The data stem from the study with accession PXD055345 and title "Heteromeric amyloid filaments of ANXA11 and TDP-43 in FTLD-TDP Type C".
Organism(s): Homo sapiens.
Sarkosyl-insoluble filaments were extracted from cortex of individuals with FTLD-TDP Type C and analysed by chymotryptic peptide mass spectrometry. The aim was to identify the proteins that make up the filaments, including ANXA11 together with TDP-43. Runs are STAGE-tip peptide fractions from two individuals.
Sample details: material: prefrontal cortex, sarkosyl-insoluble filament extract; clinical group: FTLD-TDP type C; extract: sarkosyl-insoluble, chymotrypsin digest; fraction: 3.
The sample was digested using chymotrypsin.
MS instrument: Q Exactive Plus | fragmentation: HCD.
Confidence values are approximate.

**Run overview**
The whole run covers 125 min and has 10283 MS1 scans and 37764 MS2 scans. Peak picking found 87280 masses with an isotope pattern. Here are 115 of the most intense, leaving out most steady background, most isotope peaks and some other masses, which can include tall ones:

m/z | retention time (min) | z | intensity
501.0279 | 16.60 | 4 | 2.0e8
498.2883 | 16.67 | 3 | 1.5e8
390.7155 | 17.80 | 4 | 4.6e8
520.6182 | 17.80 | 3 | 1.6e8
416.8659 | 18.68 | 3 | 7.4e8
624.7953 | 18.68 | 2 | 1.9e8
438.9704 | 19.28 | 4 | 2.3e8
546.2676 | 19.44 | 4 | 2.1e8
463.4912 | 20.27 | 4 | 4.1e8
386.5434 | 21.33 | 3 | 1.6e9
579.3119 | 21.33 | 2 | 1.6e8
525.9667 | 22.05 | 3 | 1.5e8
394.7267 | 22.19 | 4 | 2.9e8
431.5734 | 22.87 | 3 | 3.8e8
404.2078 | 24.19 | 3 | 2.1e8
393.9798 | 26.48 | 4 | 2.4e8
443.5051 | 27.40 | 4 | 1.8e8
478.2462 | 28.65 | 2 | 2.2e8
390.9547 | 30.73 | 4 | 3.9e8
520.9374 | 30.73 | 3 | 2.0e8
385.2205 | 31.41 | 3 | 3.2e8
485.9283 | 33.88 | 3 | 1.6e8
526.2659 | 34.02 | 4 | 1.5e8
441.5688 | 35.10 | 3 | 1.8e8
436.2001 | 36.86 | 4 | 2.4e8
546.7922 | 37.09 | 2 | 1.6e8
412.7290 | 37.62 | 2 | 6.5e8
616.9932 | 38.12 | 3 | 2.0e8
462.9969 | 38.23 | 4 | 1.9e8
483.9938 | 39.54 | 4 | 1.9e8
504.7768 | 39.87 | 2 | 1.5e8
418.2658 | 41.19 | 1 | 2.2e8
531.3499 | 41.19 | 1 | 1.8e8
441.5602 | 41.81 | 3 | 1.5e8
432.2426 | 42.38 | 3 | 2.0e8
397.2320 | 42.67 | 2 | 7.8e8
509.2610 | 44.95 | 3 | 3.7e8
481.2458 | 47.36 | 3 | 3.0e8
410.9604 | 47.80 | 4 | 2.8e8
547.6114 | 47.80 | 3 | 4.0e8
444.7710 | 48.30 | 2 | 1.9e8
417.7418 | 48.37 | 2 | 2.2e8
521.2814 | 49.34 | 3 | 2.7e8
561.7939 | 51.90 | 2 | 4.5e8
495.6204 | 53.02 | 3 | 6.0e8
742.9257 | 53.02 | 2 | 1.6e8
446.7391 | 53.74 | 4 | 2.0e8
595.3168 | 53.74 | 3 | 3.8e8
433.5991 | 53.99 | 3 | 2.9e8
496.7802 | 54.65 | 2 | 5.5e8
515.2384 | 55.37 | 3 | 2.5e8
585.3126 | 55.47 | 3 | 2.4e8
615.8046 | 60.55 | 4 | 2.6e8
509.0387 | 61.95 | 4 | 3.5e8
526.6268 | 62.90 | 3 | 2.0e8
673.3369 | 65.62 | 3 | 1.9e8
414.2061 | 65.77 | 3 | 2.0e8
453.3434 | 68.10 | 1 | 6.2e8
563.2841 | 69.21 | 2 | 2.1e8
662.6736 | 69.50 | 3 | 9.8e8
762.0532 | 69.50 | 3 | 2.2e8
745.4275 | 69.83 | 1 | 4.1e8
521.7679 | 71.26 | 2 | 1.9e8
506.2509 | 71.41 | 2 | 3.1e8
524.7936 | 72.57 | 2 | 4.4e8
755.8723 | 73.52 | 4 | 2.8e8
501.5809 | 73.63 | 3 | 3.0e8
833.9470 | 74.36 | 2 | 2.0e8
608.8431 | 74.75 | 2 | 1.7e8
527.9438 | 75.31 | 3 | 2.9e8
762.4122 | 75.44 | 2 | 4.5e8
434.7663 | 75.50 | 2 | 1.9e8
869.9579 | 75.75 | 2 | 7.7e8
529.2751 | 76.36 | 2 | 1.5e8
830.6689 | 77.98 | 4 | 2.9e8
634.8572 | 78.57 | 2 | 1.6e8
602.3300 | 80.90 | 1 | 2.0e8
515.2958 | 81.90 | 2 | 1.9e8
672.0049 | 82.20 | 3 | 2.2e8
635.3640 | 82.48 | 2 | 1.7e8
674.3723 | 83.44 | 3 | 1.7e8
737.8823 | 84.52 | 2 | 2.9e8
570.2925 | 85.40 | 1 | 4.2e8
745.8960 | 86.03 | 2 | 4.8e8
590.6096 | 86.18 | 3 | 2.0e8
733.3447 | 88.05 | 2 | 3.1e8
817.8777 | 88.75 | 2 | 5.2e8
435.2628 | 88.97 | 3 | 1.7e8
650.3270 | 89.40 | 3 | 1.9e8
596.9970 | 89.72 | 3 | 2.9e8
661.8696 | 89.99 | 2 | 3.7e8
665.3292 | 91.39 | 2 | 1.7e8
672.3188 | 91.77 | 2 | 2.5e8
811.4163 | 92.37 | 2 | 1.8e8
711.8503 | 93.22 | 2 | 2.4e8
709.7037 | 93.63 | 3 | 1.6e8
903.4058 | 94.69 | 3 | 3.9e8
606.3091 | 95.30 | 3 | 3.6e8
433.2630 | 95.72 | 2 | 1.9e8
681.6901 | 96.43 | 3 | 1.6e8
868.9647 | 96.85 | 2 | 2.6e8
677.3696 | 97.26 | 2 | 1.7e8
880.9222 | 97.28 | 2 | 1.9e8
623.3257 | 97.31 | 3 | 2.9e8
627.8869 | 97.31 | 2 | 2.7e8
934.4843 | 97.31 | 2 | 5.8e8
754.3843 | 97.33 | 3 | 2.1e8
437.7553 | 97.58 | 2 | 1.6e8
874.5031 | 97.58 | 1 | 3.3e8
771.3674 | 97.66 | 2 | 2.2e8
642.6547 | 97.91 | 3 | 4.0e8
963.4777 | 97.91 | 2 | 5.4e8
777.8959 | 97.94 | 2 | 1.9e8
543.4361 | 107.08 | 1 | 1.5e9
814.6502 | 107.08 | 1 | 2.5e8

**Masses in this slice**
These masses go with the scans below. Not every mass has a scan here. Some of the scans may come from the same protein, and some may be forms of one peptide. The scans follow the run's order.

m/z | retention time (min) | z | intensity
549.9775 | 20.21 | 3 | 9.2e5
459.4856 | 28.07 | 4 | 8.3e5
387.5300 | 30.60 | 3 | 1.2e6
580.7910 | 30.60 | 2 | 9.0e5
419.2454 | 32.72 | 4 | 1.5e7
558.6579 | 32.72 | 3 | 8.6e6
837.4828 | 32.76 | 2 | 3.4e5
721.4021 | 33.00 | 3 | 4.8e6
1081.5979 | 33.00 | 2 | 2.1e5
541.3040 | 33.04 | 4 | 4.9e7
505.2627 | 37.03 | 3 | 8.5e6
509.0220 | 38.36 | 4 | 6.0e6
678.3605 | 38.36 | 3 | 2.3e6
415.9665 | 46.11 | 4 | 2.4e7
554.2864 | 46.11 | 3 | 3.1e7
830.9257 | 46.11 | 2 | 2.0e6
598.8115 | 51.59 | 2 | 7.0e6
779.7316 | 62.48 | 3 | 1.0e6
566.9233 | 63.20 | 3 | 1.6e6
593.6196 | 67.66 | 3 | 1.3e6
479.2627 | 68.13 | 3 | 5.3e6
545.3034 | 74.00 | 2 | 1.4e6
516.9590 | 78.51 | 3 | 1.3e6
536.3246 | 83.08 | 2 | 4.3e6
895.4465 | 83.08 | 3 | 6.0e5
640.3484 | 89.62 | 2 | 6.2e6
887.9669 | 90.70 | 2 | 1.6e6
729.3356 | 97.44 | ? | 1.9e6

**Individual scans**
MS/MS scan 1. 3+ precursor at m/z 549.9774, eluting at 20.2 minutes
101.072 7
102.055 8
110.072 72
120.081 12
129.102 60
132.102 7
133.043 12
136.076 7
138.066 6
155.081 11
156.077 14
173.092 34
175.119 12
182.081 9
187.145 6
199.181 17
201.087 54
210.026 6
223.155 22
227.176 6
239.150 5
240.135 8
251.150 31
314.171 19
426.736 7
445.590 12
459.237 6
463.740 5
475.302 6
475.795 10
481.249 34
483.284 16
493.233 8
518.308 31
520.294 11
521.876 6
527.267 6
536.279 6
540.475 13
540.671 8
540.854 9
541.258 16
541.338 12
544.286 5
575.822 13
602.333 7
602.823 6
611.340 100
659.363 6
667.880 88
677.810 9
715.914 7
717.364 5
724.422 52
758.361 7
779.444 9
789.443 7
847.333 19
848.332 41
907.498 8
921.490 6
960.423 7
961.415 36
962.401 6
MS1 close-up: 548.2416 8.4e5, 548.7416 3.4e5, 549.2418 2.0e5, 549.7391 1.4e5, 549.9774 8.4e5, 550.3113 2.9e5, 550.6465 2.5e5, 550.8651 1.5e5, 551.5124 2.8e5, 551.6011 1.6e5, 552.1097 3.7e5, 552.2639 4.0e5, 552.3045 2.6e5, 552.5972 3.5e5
Fragment annotation: Q immonium = 101.072, E immonium = 102.055, F immonium = 120.081, a2 = 173.092, internal II-CO = 199.181, b2 = 201.087, internal II = 227.176, b3 = 314.171, y12^3 = 445.590, y13^3 = 483.284, y9^2 = 518.308, y10^2 = 575.822, y11-H2O^2 = 602.333, y11-NH3^2 = 602.823, y11^2 = 611.340, y12-NH3^2 = 659.363, y12^2 = 667.880, y13-NH3^2 = 715.914, y13^2 = 724.422, y7 = 779.444
Possible peptides:
1. AEIIADKQSGKKRGF: 99%
Source protein: Heterogeneous nuclear ribonucleoprotein A0 (HNRNPA0, Q13151)

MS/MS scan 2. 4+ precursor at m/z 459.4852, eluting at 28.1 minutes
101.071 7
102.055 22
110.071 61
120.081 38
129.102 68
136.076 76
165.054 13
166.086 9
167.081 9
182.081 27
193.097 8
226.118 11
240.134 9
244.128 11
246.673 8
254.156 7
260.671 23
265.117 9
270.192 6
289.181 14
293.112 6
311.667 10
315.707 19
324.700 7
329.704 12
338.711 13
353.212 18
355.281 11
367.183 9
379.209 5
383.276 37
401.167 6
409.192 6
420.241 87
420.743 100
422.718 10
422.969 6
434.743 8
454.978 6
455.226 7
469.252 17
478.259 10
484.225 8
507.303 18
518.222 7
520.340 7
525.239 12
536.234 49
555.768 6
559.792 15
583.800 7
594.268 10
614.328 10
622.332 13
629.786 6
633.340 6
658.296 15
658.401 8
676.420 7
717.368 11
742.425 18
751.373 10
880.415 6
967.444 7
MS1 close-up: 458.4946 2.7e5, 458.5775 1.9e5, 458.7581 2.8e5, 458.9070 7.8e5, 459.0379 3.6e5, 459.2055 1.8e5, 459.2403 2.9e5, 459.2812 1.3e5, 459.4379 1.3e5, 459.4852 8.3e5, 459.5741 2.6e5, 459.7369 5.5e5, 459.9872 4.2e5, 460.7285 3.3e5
Fragment annotation: E immonium = 102.055, H immonium = 110.071, F immonium = 120.081, Y immonium = 136.076, y1 = 166.086, internal DK = 244.128, y4^2 = 254.156, b4^2 = 260.671, b2 = 270.192, b5^2 = 289.181, y5^2 = 311.667, b6^2 = 324.700, b7^2 = 353.212, a3 = 355.281, y6-H2O^2 = 367.183, y3 = 379.209, b3 = 383.276, b8^2 = 434.743, prec-H2O^4 = 454.978, prec-NH3^4 = 455.226, b9-H2O^2 = 469.252, b9^2 = 478.259, y8^2 = 484.225, y4 = 507.303, b4 = 520.340, y10^2 = 594.268, y5 = 622.332, y11^2 = 629.786, y12^2 = 658.296, y6 = 751.373, y7 = 880.415, y8 = 967.444
Possible peptides:
1. RIIHGAGYSEEDKRGF: 99%
Source protein: Guanine nucleotide-binding protein subunit alpha-11 (GNA11, P29992)

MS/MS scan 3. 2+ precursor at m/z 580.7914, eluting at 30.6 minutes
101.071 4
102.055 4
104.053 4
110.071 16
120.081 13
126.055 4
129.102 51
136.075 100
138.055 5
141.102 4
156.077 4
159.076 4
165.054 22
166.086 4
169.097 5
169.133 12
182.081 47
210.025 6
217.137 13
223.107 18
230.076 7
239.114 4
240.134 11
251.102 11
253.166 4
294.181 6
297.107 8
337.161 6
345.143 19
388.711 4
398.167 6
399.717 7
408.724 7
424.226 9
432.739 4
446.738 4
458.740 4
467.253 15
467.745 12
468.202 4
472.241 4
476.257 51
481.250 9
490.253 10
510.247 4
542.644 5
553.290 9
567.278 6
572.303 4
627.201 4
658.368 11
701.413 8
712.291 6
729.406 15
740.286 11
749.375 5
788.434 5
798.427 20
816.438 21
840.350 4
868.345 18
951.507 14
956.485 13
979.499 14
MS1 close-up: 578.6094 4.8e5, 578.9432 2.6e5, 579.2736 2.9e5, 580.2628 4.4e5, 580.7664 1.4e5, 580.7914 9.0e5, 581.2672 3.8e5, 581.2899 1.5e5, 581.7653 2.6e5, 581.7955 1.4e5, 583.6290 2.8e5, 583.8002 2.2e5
Fragment annotation: E immonium = 102.055, M immonium = 104.053, Y immonium = 136.075, y1 = 182.081, b2-NH3 = 253.166, y2 = 345.143, b7-H2O^2 = 399.717, b7^2 = 408.724, b8-H2O^2 = 481.250, b8^2 = 490.253, b5 = 658.368, a6 = 701.413, b6 = 729.406, b7-H2O = 798.427, b7 = 816.438, a8 = 951.507, b8 = 979.499
Possible peptides:
1. IRKMEASYY: 99%
Source protein: Dedicator of cytokinesis protein 3 (DOCK3, Q8IZD9)

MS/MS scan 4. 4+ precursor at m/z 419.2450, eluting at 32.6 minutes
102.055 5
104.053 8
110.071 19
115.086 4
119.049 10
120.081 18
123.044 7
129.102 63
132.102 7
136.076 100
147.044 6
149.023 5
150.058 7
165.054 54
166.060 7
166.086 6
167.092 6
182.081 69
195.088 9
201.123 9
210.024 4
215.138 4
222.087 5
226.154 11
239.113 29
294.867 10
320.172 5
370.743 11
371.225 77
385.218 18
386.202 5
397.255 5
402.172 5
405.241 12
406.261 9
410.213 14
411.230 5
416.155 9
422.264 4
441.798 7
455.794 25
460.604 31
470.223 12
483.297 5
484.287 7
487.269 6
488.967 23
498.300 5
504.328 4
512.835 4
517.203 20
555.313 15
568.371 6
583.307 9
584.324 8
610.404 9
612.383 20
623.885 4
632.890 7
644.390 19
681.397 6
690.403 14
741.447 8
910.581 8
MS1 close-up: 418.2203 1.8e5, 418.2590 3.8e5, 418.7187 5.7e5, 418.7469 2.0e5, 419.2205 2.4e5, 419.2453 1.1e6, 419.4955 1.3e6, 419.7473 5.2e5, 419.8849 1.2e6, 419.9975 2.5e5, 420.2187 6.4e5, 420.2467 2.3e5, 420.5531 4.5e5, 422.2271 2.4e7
Fragment annotation: E immonium = 102.055, b2-NH3^2 = 120.081, Y immonium = 136.076, y1 = 182.081, b6^2 = 370.743, b3 = 385.218, b7-H2O^2 = 397.255, b7^2 = 406.261, b11^3 = 422.264, b8^2 = 455.794, b12^3 = 460.604, internal PKED = 470.223, b4 = 484.287, b13^3 = 498.300, b10^2 = 568.371, internal PKEDI = 583.307, b5 = 612.383, b11-H2O^2 = 623.885, b11^2 = 632.890, b12-H2O^2 = 681.397, b12^2 = 690.403, b8 = 910.581
Possible peptides:
1. RVEVKKAVPKEDIY: 99%
Source protein: Heterogeneous nuclear ribonucleoprotein A0 (HNRNPA0, Q13151)

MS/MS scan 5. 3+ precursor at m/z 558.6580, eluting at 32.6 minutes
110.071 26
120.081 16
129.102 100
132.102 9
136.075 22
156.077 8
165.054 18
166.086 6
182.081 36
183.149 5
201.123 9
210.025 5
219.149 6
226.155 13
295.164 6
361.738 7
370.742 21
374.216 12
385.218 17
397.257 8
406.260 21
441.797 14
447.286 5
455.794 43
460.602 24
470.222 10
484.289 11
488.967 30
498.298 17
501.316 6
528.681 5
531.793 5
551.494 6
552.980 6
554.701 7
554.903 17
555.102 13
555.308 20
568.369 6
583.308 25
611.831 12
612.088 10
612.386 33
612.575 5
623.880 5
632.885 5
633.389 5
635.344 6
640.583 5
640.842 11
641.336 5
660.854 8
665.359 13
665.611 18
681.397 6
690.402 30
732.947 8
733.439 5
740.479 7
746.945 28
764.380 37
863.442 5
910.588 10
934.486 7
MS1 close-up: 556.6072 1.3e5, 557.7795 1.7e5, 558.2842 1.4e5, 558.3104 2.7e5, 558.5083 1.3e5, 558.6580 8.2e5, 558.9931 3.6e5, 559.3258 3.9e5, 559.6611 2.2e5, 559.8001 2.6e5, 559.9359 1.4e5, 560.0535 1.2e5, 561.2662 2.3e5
Same neutral mass as scan 4, at another charge and at about the same time. Recurring here: scan 4's b6^2, b7^2, b8, b8^2, b10^2, b11^2, b12^2 and y1.
Fragment annotation: b2-NH3^2 = 120.081, Y immonium = 136.075, y1 = 182.081, internal PK = 226.155, y2 = 295.164, b6-H2O^2 = 361.738, b6^2 = 370.742, b3 = 385.218, b7-H2O^2 = 397.257, b7^2 = 406.260, b8-NH3^2 = 447.286, b8^2 = 455.794, internal PKED = 470.222, b4 = 484.289, y9^2 = 531.793, prec-NH3^3 = 552.980, b10^2 = 568.369, internal PKEDI = 583.308, b5 = 612.386, b11-H2O^2 = 623.880, b11^2 = 632.885, b11^2 M+1 = 633.389, b12-H2O^2 = 681.397, b12^2 = 690.402, b6 = 740.479, b13^2 = 746.945, y6 = 764.380, y7 = 863.442, b8 = 910.588, y8 = 934.486
Possible peptides:
1. RVEVKKAVPKEDIY: 99%
Source protein: Heterogeneous nuclear ribonucleoprotein A0 (HNRNPA0, Q13151)

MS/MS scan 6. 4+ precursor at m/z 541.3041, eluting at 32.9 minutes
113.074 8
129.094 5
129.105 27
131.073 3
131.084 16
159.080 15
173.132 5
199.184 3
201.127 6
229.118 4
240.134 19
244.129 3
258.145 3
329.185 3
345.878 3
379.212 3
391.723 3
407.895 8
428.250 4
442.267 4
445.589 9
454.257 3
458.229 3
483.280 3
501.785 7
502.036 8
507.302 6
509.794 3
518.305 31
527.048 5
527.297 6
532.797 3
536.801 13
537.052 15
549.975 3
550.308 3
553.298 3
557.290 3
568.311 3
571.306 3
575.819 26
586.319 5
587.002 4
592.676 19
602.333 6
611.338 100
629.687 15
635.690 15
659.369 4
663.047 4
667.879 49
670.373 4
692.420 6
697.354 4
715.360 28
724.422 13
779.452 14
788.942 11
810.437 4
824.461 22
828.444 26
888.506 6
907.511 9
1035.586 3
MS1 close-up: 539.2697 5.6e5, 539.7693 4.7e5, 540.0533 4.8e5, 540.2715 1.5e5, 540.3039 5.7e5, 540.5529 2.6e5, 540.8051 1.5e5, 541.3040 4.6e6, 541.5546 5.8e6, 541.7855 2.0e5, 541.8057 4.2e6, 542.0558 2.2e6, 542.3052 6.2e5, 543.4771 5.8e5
Relative to scan 1, this peptide measures about 514.28 Da heavier. Shared peaks include scan 1's y7, y9^2, y10^2, y11^2, y12^2, y12^3, y13^2 and y13^3. Moved by the same mass: scan 1's b2 to 715.360 (b7 here), b3 to 828.444 (b8 here).
Fragment annotation: internal VE = 229.118, b3-H2O = 240.134, internal DK = 244.129, b3 = 258.145, y3 = 379.212, y11^3 = 407.895, internal VEKA = 428.250, internal KAEI = 442.267, y12^3 = 445.589, y8^2 = 454.257, y13^3 = 483.280, y18^4 = 501.785, y18^4 M+1 = 502.036, y4 = 507.302, y9-NH3^2 = 509.794, y9^2 = 518.305, y19^4 = 527.048, y19^4 M+1 = 527.297, prec-H2O^4 = 536.801, prec-H2O^4 M+1 = 537.052, y15^3 = 549.975, y15^3 M+1 = 550.308, b6-H2O = 568.311, y10^2 = 575.819, b6 = 586.319, y16^3 = 592.676, y11-H2O^2 = 602.333, y11^2 = 611.338, y17^3 = 635.690, y12-NH3^2 = 659.369, y12^2 = 667.879, y6 = 692.420, b7-H2O = 697.354, b7 = 715.360, y13^2 = 724.422, y7 = 779.452, y14^2 = 788.942, b8-H2O = 810.437, y15^2 = 824.461, b8 = 828.444, y16^2 = 888.506, y8 = 907.511
Possible peptides:
1. GTVEKAEIIADKQSGKKRGF: 99%
Source protein: Heterogeneous nuclear ribonucleoprotein A0 (HNRNPA0, Q13151)

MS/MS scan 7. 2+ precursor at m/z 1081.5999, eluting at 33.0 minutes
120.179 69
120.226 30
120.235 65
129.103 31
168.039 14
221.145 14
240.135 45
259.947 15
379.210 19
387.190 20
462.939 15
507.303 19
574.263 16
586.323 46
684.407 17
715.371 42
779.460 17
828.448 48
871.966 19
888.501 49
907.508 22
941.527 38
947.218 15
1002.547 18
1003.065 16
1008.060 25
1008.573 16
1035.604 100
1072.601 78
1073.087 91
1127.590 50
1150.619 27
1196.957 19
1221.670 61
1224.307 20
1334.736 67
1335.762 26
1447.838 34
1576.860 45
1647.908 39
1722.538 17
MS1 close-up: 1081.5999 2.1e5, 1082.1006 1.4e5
Same neutral mass as scan 6, in a different charge state and at about the same time. Recurring here: scan 6's b6, b7, b8, y3, y4, y7, y8 and y16^2.
Fragment annotation: b3-H2O = 240.135, y3 = 379.210, b4 = 387.190, y4 = 507.303, b6 = 586.323, b7 = 715.371, y7 = 779.460, b8 = 828.448, y16^2 = 888.501, y8 = 907.508, b9 = 941.527, y18^2 = 1002.547, y9 = 1035.604, prec-H2O^2 = 1072.601, prec-NH3^2 = 1073.087, b11 = 1127.590, y10 = 1150.619, y11 = 1221.670, y12 = 1334.736, y13 = 1447.838, y14 = 1576.860, y15 = 1647.908
Possible peptides:
1. GTVEKAEIIADKQSGKKRGF: 99%
Source protein: Heterogeneous nuclear ribonucleoprotein A0 (HNRNPA0, Q13151)

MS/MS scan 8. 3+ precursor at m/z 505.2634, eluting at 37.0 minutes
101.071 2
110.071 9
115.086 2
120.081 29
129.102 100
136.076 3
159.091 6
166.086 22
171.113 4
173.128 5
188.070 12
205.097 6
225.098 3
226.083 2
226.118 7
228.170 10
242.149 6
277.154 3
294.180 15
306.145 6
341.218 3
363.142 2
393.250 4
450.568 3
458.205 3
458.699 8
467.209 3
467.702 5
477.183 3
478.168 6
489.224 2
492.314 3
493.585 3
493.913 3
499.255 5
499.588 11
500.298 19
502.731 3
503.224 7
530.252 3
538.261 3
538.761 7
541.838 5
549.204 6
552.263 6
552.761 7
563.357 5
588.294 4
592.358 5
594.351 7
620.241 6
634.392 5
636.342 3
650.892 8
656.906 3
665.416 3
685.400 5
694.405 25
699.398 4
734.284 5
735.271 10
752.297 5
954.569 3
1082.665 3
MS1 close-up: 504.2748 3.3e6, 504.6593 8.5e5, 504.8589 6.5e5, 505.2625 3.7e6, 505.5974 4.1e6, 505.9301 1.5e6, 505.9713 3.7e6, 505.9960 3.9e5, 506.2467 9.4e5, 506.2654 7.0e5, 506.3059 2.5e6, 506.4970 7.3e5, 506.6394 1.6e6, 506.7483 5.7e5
Fragment annotation: a1 = 101.071, H immonium = 110.071, F immonium = 120.081, y1 = 166.086, b2-H2O = 225.098, b2-NH3 = 226.083, internal AAV = 242.149, y2-NH3 = 277.154, y2 = 294.180, internal AAVV = 341.218, b3-NH3 = 363.142, y3 = 393.250, b9-H2O^2 = 467.209, b9-NH3^2 = 467.702, b4-H2O = 477.183, b4-NH3 = 478.168, y4 = 492.314, prec-H2O^3 = 499.255, prec-NH3^3 = 499.588, b10-H2O^2 = 502.731, b10-NH3^2 = 503.224, b5-NH3 = 549.204, b11-H2O^2 = 552.263, b11-NH3^2 = 552.761, y5 = 563.357, b6-NH3 = 620.241, y6 = 634.392, y12^2 = 636.342, b7-H2O = 734.284, b7-NH3 = 735.271, b7 = 752.297
Possible peptides:
1. QNHDAADKAAVVKF: 99%
Source protein: Heterogeneous nuclear ribonucleoprotein A0 (HNRNPA0, Q13151)

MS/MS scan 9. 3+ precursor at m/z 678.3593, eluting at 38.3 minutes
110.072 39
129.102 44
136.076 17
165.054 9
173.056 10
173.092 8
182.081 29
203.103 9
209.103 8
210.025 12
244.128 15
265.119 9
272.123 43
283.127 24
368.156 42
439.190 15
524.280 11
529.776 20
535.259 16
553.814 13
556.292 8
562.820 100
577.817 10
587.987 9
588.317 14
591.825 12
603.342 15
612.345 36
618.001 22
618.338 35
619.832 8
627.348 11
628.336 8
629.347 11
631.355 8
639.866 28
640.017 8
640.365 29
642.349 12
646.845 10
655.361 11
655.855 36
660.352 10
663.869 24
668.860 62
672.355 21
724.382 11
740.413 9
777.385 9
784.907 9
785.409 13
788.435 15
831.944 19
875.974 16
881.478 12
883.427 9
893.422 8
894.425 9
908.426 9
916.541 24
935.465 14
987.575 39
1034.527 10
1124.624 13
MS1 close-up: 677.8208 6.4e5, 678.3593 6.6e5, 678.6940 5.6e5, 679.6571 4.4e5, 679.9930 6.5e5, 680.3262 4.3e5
Fragment annotation: H immonium = 110.072, Y immonium = 136.076, b2 = 173.056, y1 = 182.081, a3 = 244.128, y2-H2O = 265.119, b3 = 272.123, y2 = 283.127, y16^3 = 587.987, y16^3 M+1 = 588.317, b13-H2O^2 = 619.832, y11-H2O^2 = 629.347, y18^3 = 640.017, prec-H2O^3 = 672.355, y13^2 = 724.382, y6 = 777.385, y14^2 = 788.435, y15^2 = 831.944, b17^2 = 875.974, y16^2 = 881.478, y8 = 935.465, y9 = 1034.527
Possible peptides:
1. DGVVSKGDKIVSAHTQKTY: 99%
Source protein: Translation factor GUF1, mitochondrial (GUF1, Q8N442)

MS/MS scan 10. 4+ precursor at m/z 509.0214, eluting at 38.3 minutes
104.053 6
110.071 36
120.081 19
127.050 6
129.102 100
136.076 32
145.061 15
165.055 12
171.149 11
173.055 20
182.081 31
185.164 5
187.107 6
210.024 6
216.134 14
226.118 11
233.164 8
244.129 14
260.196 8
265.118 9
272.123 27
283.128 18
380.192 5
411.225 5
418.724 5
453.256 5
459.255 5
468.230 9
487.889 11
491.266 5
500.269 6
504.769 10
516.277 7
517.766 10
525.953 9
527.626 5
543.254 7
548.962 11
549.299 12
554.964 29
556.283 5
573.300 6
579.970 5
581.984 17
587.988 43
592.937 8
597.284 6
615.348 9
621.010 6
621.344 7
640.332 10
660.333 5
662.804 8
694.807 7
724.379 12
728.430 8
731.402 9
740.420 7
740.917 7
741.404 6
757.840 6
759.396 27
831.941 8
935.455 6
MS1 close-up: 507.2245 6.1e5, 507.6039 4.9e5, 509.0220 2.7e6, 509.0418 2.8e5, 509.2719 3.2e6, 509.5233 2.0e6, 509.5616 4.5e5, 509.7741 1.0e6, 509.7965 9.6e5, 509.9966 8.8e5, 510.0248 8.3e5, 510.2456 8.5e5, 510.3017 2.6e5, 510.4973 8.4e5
The same neutral mass as scan 9, in a different charge state and at about the same time. Shared peaks include that scan's b2, b3, y1, y2, y8, y13^2, y15^2 and y16^3.
Fragment annotation: H immonium = 110.071, Y immonium = 136.076, a2 = 145.061, b2 = 173.055, y1 = 182.081, internal VS = 187.107, internal SK = 216.134, a3 = 244.129, y2-H2O = 265.118, b3 = 272.123, y2 = 283.128, y6-H2O^2 = 380.192, y3 = 411.225, internal TQKT = 459.255, y8^2 = 468.230, b10-H2O^2 = 491.266, prec-NH3^4 = 504.769, y9^2 = 517.766, y14^3 = 525.953, y15^3 = 554.964, y16^3 = 587.988, y17^3 = 621.010, y17^3 M+1 = 621.344, y5 = 640.332, y13^2 = 724.379, y15^2 = 831.941, y8 = 935.455
Possible peptides:
1. DGVVSKGDKIVSAHTQKTY: 99%
Source protein: Translation factor GUF1, mitochondrial (GUF1, Q8N442)

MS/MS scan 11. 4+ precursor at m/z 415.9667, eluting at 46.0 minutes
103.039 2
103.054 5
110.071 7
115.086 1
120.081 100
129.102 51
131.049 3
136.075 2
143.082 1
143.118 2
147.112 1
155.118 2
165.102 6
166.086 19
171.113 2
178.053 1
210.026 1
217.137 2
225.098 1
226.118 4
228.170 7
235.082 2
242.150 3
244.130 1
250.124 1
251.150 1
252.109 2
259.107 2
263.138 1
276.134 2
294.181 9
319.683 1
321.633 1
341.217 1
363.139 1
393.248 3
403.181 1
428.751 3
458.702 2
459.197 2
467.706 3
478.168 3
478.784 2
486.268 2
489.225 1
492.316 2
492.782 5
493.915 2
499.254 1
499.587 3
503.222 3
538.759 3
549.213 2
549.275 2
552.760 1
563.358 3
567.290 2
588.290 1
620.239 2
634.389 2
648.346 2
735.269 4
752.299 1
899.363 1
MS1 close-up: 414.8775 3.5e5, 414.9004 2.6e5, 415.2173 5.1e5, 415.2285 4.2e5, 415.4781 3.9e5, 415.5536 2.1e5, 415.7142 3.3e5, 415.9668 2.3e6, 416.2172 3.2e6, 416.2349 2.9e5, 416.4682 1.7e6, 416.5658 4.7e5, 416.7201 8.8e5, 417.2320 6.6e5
Relative to scan 8, the neutral mass is about 147.07 Da heavier. Recurring here: scan 8's y1, y2, y3, y4, y5 and y6. Shifted by that mass: that scan's b7 to 899.363 (b8 here).
Fragment annotation: H immonium = 110.071, internal AA-CO = 115.086, F immonium = 120.081, internal AA = 143.082, internal AV-CO = 143.118, y1 = 166.086, internal AV = 171.113, internal VK = 228.170, internal AAV = 242.150, internal DK = 244.130, internal NH = 252.109, b2-NH3 = 259.107, b2 = 276.134, y2 = 294.181, b5^2 = 321.633, internal AAVV = 341.217, y3 = 393.248, y4 = 492.316, b14^3 = 499.254, y5 = 563.358, y6 = 634.389, b8 = 899.363
Possible peptides:
1. FQNHDAADKAAVVKF: 99%
Source protein: Heterogeneous nuclear ribonucleoprotein A0 (HNRNPA0, Q13151)

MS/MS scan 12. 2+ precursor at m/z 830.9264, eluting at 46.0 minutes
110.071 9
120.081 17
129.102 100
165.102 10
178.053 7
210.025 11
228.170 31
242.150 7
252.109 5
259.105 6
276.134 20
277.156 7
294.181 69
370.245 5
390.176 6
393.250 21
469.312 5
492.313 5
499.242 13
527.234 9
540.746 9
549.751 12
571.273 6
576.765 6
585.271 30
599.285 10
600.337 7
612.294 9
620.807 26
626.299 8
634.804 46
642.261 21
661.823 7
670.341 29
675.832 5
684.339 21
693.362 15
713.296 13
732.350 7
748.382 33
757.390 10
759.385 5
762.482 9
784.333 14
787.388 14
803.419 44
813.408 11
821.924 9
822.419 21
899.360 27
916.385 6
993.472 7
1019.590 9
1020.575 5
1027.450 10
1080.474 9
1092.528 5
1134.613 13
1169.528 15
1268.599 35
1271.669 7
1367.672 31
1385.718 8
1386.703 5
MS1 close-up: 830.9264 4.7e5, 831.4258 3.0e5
Same neutral mass as scan 11, in a different charge state and at about the same time. Shared peaks include scan 11's b2, b8, y2, y3 and y4.
Fragment annotation: H immonium = 110.071, F immonium = 120.081, internal VK = 228.170, internal AAV = 242.150, internal NH = 252.109, b2-NH3 = 259.105, b2 = 276.134, y2-NH3 = 277.156, y2 = 294.181, internal KAAV = 370.245, b3 = 390.176, y3 = 393.250, y4 = 492.313, a4 = 499.242, b4 = 527.234, b10-H2O^2 = 540.746, b10^2 = 549.751, b11^2 = 585.271, b12-NH3^2 = 626.299, b12^2 = 634.804, b5 = 642.261, b13-NH3^2 = 675.832, b13^2 = 684.339, y13^2 = 693.362, b6 = 713.296, b14^2 = 748.382, y14^2 = 757.390, y7 = 762.482, b7 = 784.333, prec-H2O^2 = 821.924, prec-NH3^2 = 822.419, b8 = 899.360, y10 = 1019.590, b9 = 1027.450, b10-H2O = 1080.474, y11 = 1134.613, b11 = 1169.528, b12 = 1268.599, y12 = 1271.669, b13 = 1367.672, y13 = 1385.718
Possible peptides:
1. FQNHDAADKAAVVKF: 99%
Source protein: Heterogeneous nuclear ribonucleoprotein A0 (HNRNPA0, Q13151)

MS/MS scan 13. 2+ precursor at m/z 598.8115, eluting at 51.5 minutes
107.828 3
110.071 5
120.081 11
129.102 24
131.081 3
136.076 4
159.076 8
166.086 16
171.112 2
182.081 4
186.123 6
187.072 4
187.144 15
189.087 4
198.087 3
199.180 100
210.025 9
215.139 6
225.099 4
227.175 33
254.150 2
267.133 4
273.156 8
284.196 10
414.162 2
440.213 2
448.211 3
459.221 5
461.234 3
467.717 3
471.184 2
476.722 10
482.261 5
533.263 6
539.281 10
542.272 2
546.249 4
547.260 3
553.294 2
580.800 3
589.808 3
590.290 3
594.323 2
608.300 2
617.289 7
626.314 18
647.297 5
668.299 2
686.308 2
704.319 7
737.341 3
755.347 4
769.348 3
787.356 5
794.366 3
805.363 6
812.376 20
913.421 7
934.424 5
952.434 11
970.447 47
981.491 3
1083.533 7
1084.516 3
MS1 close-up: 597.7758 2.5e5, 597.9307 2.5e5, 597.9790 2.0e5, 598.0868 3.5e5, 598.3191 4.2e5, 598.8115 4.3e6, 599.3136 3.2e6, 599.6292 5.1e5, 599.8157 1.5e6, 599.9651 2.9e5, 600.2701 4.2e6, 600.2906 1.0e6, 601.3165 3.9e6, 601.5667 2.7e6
Fragment annotation: F immonium = 120.081, internal GT-CO = 131.081, internal GT = 159.076, y1 = 166.086, internal LG = 171.112, internal GK = 186.123, internal GE = 187.072, internal ST = 189.087, a2 = 199.180, b2 = 227.175, y2 = 267.133, internal SGK = 273.156, b3 = 284.196, y9-H2O^2 = 448.211, y10-H2O^2 = 476.722, y4 = 482.261, y11-H2O^2 = 533.263, y5 = 539.281, y11^2 = 542.272, b6-H2O = 553.294, prec-H2O^2 = 589.808, y6-H2O = 608.300, y6 = 626.314, y7-H2O = 737.341, y8-H2O = 794.366, y8 = 812.376, y9 = 913.421, y10-H2O = 952.434, y10 = 970.447, y11 = 1083.533
Possible peptides:
1. LLGTGESGKSTF: 99%
Source protein: Guanine nucleotide-binding protein subunit alpha-11 (GNA11, P29992) (or a close relative)

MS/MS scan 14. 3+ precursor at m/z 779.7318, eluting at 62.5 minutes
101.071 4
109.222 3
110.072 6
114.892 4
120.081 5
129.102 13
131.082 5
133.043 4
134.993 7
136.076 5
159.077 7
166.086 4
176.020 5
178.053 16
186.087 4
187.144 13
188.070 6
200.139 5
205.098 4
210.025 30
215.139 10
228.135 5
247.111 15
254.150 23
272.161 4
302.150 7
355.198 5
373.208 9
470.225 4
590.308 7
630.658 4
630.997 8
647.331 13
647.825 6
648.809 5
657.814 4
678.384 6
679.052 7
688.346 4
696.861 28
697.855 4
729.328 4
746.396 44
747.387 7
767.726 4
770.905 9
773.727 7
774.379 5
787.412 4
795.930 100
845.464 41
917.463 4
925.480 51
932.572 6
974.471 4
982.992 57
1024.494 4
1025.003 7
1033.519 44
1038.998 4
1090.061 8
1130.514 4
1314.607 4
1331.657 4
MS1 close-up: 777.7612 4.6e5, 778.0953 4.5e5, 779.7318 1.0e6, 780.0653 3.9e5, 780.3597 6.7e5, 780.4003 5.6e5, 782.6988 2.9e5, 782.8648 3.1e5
Fragment annotation: Q immonium = 101.071, F immonium = 120.081, a2 = 131.082, C(cam) immonium = 133.043, b2 = 159.077, y1 = 166.086, internal TL-CO = 187.144, internal TL = 215.139, b3-H2O = 254.150, b3 = 272.161, b4-H2O = 355.198, b4 = 373.208, b5-H2O = 470.225, y9^2 = 590.308, y10^2 = 647.331, y11-NH3^2 = 688.346, y11^2 = 696.861, b7-H2O = 729.328, y12^2 = 746.396, prec-H2O^3 = 773.727, y13-NH3^2 = 787.412, y13^2 = 795.930, y14^2 = 845.464, y15^2 = 925.480, y16-NH3^2 = 974.471, y16^2 = 982.992, y17-NH3^2 = 1025.003, y17^2 = 1033.519, y18^2 = 1090.061
Possible peptides:
1. GTLTDC(cam)VVVVNPQTKRSRC(cam)F: 99%
Source protein: Heterogeneous nuclear ribonucleoprotein A0 (HNRNPA0, Q13151)

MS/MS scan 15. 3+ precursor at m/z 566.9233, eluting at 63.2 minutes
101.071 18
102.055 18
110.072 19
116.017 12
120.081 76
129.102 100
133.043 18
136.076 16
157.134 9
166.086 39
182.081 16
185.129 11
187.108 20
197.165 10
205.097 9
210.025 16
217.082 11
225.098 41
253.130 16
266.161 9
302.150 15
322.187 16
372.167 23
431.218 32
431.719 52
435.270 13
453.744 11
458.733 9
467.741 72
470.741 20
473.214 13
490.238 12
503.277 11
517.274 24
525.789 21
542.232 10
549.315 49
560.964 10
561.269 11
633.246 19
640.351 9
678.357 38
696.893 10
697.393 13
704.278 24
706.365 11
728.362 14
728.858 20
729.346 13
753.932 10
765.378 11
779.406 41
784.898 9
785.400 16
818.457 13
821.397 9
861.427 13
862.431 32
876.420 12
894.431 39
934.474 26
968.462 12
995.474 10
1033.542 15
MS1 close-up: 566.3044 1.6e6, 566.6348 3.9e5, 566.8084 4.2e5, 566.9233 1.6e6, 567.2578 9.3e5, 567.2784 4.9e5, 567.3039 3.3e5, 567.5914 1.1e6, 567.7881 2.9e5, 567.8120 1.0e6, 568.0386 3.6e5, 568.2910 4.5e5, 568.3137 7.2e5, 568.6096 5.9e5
Fragment annotation: E immonium = 102.055, H immonium = 110.072, F immonium = 120.081, C(cam) immonium = 133.043, y1 = 166.086, b2 = 225.098, y2 = 322.187, b3 = 372.167, y3 = 435.270, b4 = 473.214, y4 = 549.315, b5 = 633.246, y5 = 678.357, b6 = 704.278, y6 = 779.406, y7-H2O = 876.420, y7 = 894.431, y8 = 995.474
Possible peptides:
1. SHFTC(cam)ATDTENIRF: 99%
Source protein: Guanine nucleotide-binding protein subunit alpha-11 (GNA11, P29992) (or a close relative)

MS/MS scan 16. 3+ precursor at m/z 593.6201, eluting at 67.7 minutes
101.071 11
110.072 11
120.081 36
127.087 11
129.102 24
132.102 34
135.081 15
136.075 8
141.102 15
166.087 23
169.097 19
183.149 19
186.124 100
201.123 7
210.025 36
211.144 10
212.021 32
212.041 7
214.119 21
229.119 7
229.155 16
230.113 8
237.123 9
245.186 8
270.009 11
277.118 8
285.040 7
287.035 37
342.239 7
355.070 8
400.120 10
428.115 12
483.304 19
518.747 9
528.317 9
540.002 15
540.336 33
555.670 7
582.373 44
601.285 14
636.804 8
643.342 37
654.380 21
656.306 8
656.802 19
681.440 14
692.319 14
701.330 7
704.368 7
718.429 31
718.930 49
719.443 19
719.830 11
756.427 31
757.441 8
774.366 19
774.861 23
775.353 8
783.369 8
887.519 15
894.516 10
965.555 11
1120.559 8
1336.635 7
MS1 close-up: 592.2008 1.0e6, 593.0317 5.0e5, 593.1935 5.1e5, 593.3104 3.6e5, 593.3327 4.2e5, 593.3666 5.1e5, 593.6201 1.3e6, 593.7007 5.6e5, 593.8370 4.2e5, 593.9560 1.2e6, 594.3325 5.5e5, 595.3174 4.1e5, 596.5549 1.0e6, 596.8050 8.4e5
Fragment annotation: Q immonium = 101.071, H immonium = 110.072, F immonium = 120.081, y1 = 166.087, a2 = 186.124, b2 = 214.119, y2 = 237.123, y14-H2O^2 = 774.366, y14-NH3^2 = 774.861, y14^2 = 783.369, y10 = 1120.559, y12 = 1336.635
Possible peptides:
1. NVQTSESGLRGHFEAF: 90%
Source protein: Heterogeneous nuclear ribonucleoprotein A0 (HNRNPA0, Q13151)

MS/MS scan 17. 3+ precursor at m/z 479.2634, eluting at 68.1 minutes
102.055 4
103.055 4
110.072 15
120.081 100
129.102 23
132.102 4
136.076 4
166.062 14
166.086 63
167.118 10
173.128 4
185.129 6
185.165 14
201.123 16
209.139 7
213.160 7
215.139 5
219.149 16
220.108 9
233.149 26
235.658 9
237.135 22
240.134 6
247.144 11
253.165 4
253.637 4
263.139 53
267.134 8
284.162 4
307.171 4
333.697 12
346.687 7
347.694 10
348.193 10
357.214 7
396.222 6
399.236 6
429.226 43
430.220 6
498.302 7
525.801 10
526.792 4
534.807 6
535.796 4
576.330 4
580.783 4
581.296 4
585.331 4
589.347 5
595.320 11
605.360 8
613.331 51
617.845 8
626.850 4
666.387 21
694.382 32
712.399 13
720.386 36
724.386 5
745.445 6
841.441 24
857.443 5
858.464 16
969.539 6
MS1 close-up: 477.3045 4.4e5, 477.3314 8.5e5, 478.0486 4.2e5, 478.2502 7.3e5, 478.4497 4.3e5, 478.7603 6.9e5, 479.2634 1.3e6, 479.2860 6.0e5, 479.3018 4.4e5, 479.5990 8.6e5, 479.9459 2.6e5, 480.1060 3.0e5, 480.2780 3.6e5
Fragment annotation: E immonium = 102.055, F immonium = 120.081, y1 = 166.086, internal VT-CO = 173.128, internal VT = 201.123, b2-NH3 = 253.165, y2 = 267.134, b5^2 = 307.171, b6-H2O^2 = 347.694, b6-NH3^2 = 348.193, internal VEK = 357.214, b3 = 399.236, b4 = 498.302, b9-H2O^2 = 525.801, b9^2 = 534.807, b10-H2O^2 = 576.330, b10^2 = 585.331, b5-H2O = 595.320, b5 = 613.331, b11-H2O^2 = 626.850, b6 = 712.399, y6 = 724.386, b7 = 841.441, b8 = 969.539
Possible peptides:
1. IREVDVEKVTTF: 99%
Source protein: Guanine nucleotide-binding protein subunit alpha-11 (GNA11, P29992)
Another precursor seems to contribute: VHMRGLPF, 2+, precursor 478.76. Ions: b2 = 237.135, y2 = 263.139, b5 = 581.296, y5 = 589.347, b6 = 694.382, y6 = 720.386, y7 = 857.443

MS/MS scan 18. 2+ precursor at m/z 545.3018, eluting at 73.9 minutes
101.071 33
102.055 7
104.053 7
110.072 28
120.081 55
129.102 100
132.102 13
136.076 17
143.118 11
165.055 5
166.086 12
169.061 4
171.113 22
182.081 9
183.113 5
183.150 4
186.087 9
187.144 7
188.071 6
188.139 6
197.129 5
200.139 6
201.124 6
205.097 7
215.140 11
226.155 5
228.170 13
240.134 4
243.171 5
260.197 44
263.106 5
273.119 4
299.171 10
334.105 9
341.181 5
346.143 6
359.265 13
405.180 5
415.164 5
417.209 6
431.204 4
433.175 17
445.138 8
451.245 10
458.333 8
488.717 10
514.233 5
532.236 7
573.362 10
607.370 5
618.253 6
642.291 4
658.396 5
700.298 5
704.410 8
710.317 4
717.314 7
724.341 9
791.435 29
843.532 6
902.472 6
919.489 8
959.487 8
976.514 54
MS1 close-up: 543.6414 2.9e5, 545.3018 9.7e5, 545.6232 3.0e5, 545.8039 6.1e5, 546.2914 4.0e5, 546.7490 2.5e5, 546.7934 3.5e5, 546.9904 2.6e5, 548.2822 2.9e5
Fragment annotation: Q immonium = 101.071, M immonium = 104.053, y1 = 132.102, a2 = 143.118, b2 = 171.113, y2-NH3 = 243.171, y2 = 260.197, internal GQS = 273.119, b3 = 299.171, internal SMD = 334.105, internal MDV = 346.143, y3 = 359.265, internal SMDV = 433.175, y8-H2O^2 = 451.245, y4 = 458.333, y5 = 573.362, y7 = 791.435, y8-NH3 = 902.472, y8 = 919.489, y9-NH3 = 959.487, y9 = 976.514
Possible peptides:
1. IGQSMDVVKL: 99%
Source protein: Dedicator of cytokinesis protein 3 (DOCK3, Q8IZD9)

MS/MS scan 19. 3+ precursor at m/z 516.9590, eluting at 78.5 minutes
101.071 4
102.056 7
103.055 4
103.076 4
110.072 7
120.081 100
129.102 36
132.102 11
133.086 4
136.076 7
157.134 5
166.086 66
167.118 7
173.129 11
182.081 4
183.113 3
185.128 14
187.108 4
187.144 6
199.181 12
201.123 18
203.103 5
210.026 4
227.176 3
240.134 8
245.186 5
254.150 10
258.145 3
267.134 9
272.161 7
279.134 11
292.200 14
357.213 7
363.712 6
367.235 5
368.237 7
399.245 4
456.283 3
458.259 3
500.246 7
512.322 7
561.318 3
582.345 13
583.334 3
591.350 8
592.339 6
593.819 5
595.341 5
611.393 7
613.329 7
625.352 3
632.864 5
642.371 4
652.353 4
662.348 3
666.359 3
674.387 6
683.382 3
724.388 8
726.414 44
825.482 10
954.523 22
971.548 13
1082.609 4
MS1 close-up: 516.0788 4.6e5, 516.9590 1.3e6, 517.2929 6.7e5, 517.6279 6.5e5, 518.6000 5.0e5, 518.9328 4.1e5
Relative to scan 17, the neutral mass is about 113.09 Da heavier. Shared peaks include scan 17's y1, y2 and y6. Shifted by that mass, divided by the ion's charge: that scan's b3 to 512.322 (b4 here), b4 to 611.393 (b5 here), b5 to 726.414 (b6 here), b5^2 to 363.712 (b6^2 here), b6 to 825.482 (b7 here).
Fragment annotation: E immonium = 102.056, F immonium = 120.081, y1 = 166.086, internal VT-CO = 173.129, internal VT-H2O = 183.113, a2 = 199.181, internal VT = 201.123, internal TT = 203.103, b2 = 227.176, internal EK-H2O = 240.134, internal EK = 258.145, y2 = 267.134, internal VEK = 357.213, b6^2 = 363.712, internal VEKV = 456.283, internal EKVT = 458.259, internal REVD = 500.246, b4 = 512.322, b10-H2O^2 = 582.345, b10^2 = 591.350, y5 = 595.341, b5 = 611.393, b11-H2O^2 = 632.864, b12-H2O^2 = 683.382, y6 = 724.388, b6 = 726.414, b7 = 825.482, b8 = 954.523, b9 = 1082.609
Possible peptides:
1. LIREVDVEKVTTF: 99%
Source protein: Guanine nucleotide-binding protein subunit alpha-11 (GNA11, P29992)

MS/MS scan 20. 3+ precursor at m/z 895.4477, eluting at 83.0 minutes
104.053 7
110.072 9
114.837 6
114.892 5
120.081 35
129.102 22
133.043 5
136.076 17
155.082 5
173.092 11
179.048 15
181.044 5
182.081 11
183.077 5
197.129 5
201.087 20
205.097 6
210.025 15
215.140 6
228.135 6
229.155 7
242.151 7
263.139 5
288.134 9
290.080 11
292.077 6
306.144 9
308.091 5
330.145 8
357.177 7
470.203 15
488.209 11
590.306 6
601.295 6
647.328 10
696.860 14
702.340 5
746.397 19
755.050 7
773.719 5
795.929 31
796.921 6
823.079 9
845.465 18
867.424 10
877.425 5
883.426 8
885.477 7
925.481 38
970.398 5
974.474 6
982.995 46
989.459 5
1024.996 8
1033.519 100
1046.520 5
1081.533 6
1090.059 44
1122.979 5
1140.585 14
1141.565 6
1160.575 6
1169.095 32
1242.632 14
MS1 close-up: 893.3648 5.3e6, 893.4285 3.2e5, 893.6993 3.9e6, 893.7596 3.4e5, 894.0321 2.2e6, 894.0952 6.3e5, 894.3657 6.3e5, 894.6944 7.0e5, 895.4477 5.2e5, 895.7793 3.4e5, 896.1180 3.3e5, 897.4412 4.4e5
Compared with scan 14, this peptide measures about 347.15 Da heavier. The peaks in common include that scan's y11^2, y12^2, y13^2, y14^2, y15^2, y16^2, y17^2 and y18^2.
Fragment annotation: F immonium = 120.081, C(cam) immonium = 133.043, a2 = 173.092, b2-H2O = 183.077, internal TL-H2O = 197.129, b2 = 201.087, internal FG = 205.097, internal TL = 215.140, internal FGT-H2O = 288.134, internal FGT = 306.144, b3-H2O = 330.145, y9^2 = 590.306, b6-H2O = 601.295, y10^2 = 647.328, y11^2 = 696.860, b7-H2O = 702.340, y12^2 = 746.397, y13^2 = 795.929, y14^2 = 845.465, y15^2 = 925.481, y16-NH3^2 = 974.474, y16^2 = 982.995, y17-NH3^2 = 1024.996, y17^2 = 1033.519, y18^2 = 1090.059, y19^2 = 1140.585, y20-NH3^2 = 1160.575, y20^2 = 1169.095, y21^2 = 1242.632
Possible peptides:
1. EAFGTLTDC(cam)VVVVNPQTKRSRC(cam)F: 99%
Source protein: Heterogeneous nuclear ribonucleoprotein A0 (HNRNPA0, Q13151)

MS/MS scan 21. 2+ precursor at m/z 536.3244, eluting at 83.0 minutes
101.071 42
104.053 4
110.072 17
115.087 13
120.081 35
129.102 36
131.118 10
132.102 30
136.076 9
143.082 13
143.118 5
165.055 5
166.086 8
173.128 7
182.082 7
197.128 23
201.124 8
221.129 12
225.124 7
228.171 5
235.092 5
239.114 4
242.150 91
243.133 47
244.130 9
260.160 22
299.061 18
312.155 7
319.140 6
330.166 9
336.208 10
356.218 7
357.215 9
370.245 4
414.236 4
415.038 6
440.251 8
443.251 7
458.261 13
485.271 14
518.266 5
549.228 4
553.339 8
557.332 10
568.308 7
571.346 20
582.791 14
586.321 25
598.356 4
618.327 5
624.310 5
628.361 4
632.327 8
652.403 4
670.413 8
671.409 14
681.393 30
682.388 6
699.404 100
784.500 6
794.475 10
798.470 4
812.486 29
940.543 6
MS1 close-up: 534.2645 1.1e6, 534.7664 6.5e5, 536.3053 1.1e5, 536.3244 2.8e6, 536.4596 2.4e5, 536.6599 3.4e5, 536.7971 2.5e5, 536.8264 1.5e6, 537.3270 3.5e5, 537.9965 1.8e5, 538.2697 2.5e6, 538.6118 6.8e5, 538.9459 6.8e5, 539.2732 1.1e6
Fragment annotation: Q immonium = 101.071, a2 = 115.087, y1 = 132.102, b2 = 143.082, internal VK = 228.171, b3 = 242.150, y2-NH3 = 243.133, internal KD = 244.130, y2 = 260.160, internal DTI-H2O = 312.155, internal DTI = 330.166, y3-NH3 = 356.218, b4 = 370.245, internal AVKD = 414.236, internal DTIL = 443.251, internal KDTI = 458.261, b5 = 485.271, b6-H2O = 568.308, b6 = 586.321, a7 = 671.409, b7-H2O = 681.393, b7 = 699.404, b8-H2O = 794.475, b8 = 812.486, b9 = 940.543
Possible peptides:
1. AAVKDTILQL: 99%
Source protein: Guanine nucleotide-binding protein subunit alpha-11 (GNA11, P29992) (or a close relative)

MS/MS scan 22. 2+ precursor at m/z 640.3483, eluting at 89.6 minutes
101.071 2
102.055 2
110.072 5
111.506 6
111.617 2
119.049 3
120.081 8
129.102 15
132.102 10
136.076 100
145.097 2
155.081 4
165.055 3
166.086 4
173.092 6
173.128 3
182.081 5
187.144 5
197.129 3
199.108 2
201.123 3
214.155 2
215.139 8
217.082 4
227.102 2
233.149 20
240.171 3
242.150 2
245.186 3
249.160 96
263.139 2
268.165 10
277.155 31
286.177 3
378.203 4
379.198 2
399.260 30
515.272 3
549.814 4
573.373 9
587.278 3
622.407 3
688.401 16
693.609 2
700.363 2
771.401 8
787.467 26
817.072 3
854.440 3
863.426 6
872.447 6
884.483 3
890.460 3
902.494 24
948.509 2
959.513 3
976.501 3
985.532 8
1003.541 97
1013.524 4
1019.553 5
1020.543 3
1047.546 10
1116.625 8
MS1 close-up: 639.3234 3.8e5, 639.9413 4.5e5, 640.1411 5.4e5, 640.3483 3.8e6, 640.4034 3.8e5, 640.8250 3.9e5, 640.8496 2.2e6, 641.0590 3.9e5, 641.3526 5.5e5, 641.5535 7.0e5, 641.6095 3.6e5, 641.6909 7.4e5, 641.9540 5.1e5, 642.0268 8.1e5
Fragment annotation: y1 = 132.102, Y immonium = 136.076, internal AT-CO = 145.097, internal AT-H2O = 155.081, internal AT = 173.092, y2-H2O = 215.139, internal TD = 217.082, y2 = 233.149, a2 = 249.160, b2 = 277.155, y3-H2O = 286.177, b3 = 378.203, y4-H2O = 399.260, b9-H2O^2 = 515.272, y10-H2O^2 = 549.814, y5 = 573.373, y6 = 688.401, y7 = 787.467, b7 = 863.426, y8-H2O = 884.483, y8 = 902.494, a8 = 948.509, b8 = 976.501, y9-H2O = 985.532, y9 = 1003.541, a9 = 1019.553, b9 = 1047.546, y10 = 1116.625
Possible peptides:
1. YLTDVDRIATL: 99%
Source protein: Guanine nucleotide-binding protein subunit alpha-11 (GNA11, P29992)

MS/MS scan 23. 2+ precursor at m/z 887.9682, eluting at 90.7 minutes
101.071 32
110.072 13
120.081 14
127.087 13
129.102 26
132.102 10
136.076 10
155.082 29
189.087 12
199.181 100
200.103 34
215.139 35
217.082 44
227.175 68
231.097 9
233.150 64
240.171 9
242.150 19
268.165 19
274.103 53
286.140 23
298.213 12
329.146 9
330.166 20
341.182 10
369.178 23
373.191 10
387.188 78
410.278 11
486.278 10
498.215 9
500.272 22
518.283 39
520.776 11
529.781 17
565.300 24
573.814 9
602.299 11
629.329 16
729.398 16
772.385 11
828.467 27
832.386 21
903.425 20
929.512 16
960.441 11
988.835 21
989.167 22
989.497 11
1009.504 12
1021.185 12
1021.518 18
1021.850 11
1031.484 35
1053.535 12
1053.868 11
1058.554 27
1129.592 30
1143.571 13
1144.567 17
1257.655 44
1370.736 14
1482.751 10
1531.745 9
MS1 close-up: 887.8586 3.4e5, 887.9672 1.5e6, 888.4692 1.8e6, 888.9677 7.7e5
Fragment annotation: Q immonium = 101.071, y1 = 132.102, internal DT-CO = 189.087, a2 = 199.181, internal AQ = 200.103, y2-H2O = 215.139, internal DT = 217.082, b2 = 227.175, internal TE = 231.097, y2 = 233.150, internal QI = 242.150, internal GDT = 274.103, internal IGD = 286.140, b3 = 298.213, internal EAQ = 329.146, y3-H2O = 330.166, internal IAGM = 373.191, y4-H2O = 387.188, b5 = 486.278, y5-H2O = 500.272, y5 = 518.283, b10-H2O^2 = 520.776, b10^2 = 529.781, b11^2 = 565.300, b12^2 = 629.329, b7 = 729.398, b8 = 828.467, b9 = 929.512, b10 = 1058.554, b11 = 1129.592, b12 = 1257.655, b13 = 1370.736, y15-NH3 = 1531.745
Possible peptides:
1. LIAGMKDVTEAQIGDTL: 99%
Source protein: Translation factor GUF1, mitochondrial (GUF1, Q8N442)

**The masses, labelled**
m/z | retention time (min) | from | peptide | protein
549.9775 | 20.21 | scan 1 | AEIIADKQSGKKRGF | HNRNPA0
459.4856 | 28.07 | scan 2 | RIIHGAGYSEEDKRGF | GNA11
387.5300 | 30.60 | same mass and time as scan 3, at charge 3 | IRKMEASYY | DOCK3
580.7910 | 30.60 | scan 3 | IRKMEASYY | DOCK3
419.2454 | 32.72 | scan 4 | RVEVKKAVPKEDIY | HNRNPA0
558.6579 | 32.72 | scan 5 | RVEVKKAVPKEDIY | HNRNPA0
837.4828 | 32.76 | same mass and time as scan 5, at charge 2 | RVEVKKAVPKEDIY | HNRNPA0
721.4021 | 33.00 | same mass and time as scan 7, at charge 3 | GTVEKAEIIADKQSGKKRGF | HNRNPA0
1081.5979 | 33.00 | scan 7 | GTVEKAEIIADKQSGKKRGF | HNRNPA0
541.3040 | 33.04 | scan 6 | GTVEKAEIIADKQSGKKRGF | HNRNPA0
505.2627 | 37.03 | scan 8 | QNHDAADKAAVVKF | HNRNPA0
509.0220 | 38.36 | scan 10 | DGVVSKGDKIVSAHTQKTY | GUF1
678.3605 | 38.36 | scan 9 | DGVVSKGDKIVSAHTQKTY | GUF1
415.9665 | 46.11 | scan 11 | FQNHDAADKAAVVKF | HNRNPA0
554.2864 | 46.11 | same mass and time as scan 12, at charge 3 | FQNHDAADKAAVVKF | HNRNPA0
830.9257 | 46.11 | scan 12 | FQNHDAADKAAVVKF | HNRNPA0
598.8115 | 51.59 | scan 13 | LLGTGESGKSTF | GNA11 (or a close relative)
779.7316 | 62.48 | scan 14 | GTLTDC(cam)VVVVNPQTKRSRC(cam)F | HNRNPA0
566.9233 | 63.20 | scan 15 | SHFTC(cam)ATDTENIRF | GNA11 (or a close relative)
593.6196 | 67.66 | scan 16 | NVQTSESGLRGHFEAF | HNRNPA0
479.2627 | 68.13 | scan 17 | IREVDVEKVTTF | GNA11
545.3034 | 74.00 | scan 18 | IGQSMDVVKL | DOCK3
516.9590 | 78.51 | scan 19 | LIREVDVEKVTTF | GNA11
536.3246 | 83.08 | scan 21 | AAVKDTILQL | GNA11 (or a close relative)
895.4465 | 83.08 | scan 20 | EAFGTLTDC(cam)VVVVNPQTKRSRC(cam)F | HNRNPA0
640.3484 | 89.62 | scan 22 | YLTDVDRIATL | GNA11
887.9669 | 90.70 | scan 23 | LIAGMKDVTEAQIGDTL | GUF1
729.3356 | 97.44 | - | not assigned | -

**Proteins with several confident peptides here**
- Scans 1, 4, 5, 6, 7, 8, 11, 12, 14, 16 and 20: 8 peptides of Heterogeneous nuclear ribonucleoprotein A0 (HNRNPA0, Q13151). These scans cover residues 15-50, 122-141, 146-160 and 167-180 of its 305 residues.
- Scans 2, 13, 15, 17, 19, 21 and 22: 7 peptides of Guanine nucleotide-binding protein subunit alpha-11 (GNA11, P29992). These scans cover residues 44-55, 60-75, 112-124, 160-170, 326-339 and 342-351 of its 359 residues. 3 of the peptides could also come from a close relative.
- Scans 3 and 18: 2 peptides of Dedicator of cytokinesis protein 3 (DOCK3, Q8IZD9). These scans cover residues 825-834 and 1333-1341 of its 2030 residues.
- Scans 9, 10 and 23: 2 peptides of Translation factor GUF1, mitochondrial (GUF1, Q8N442). These scans cover residues 277-295 and 321-337 of its 669 residues.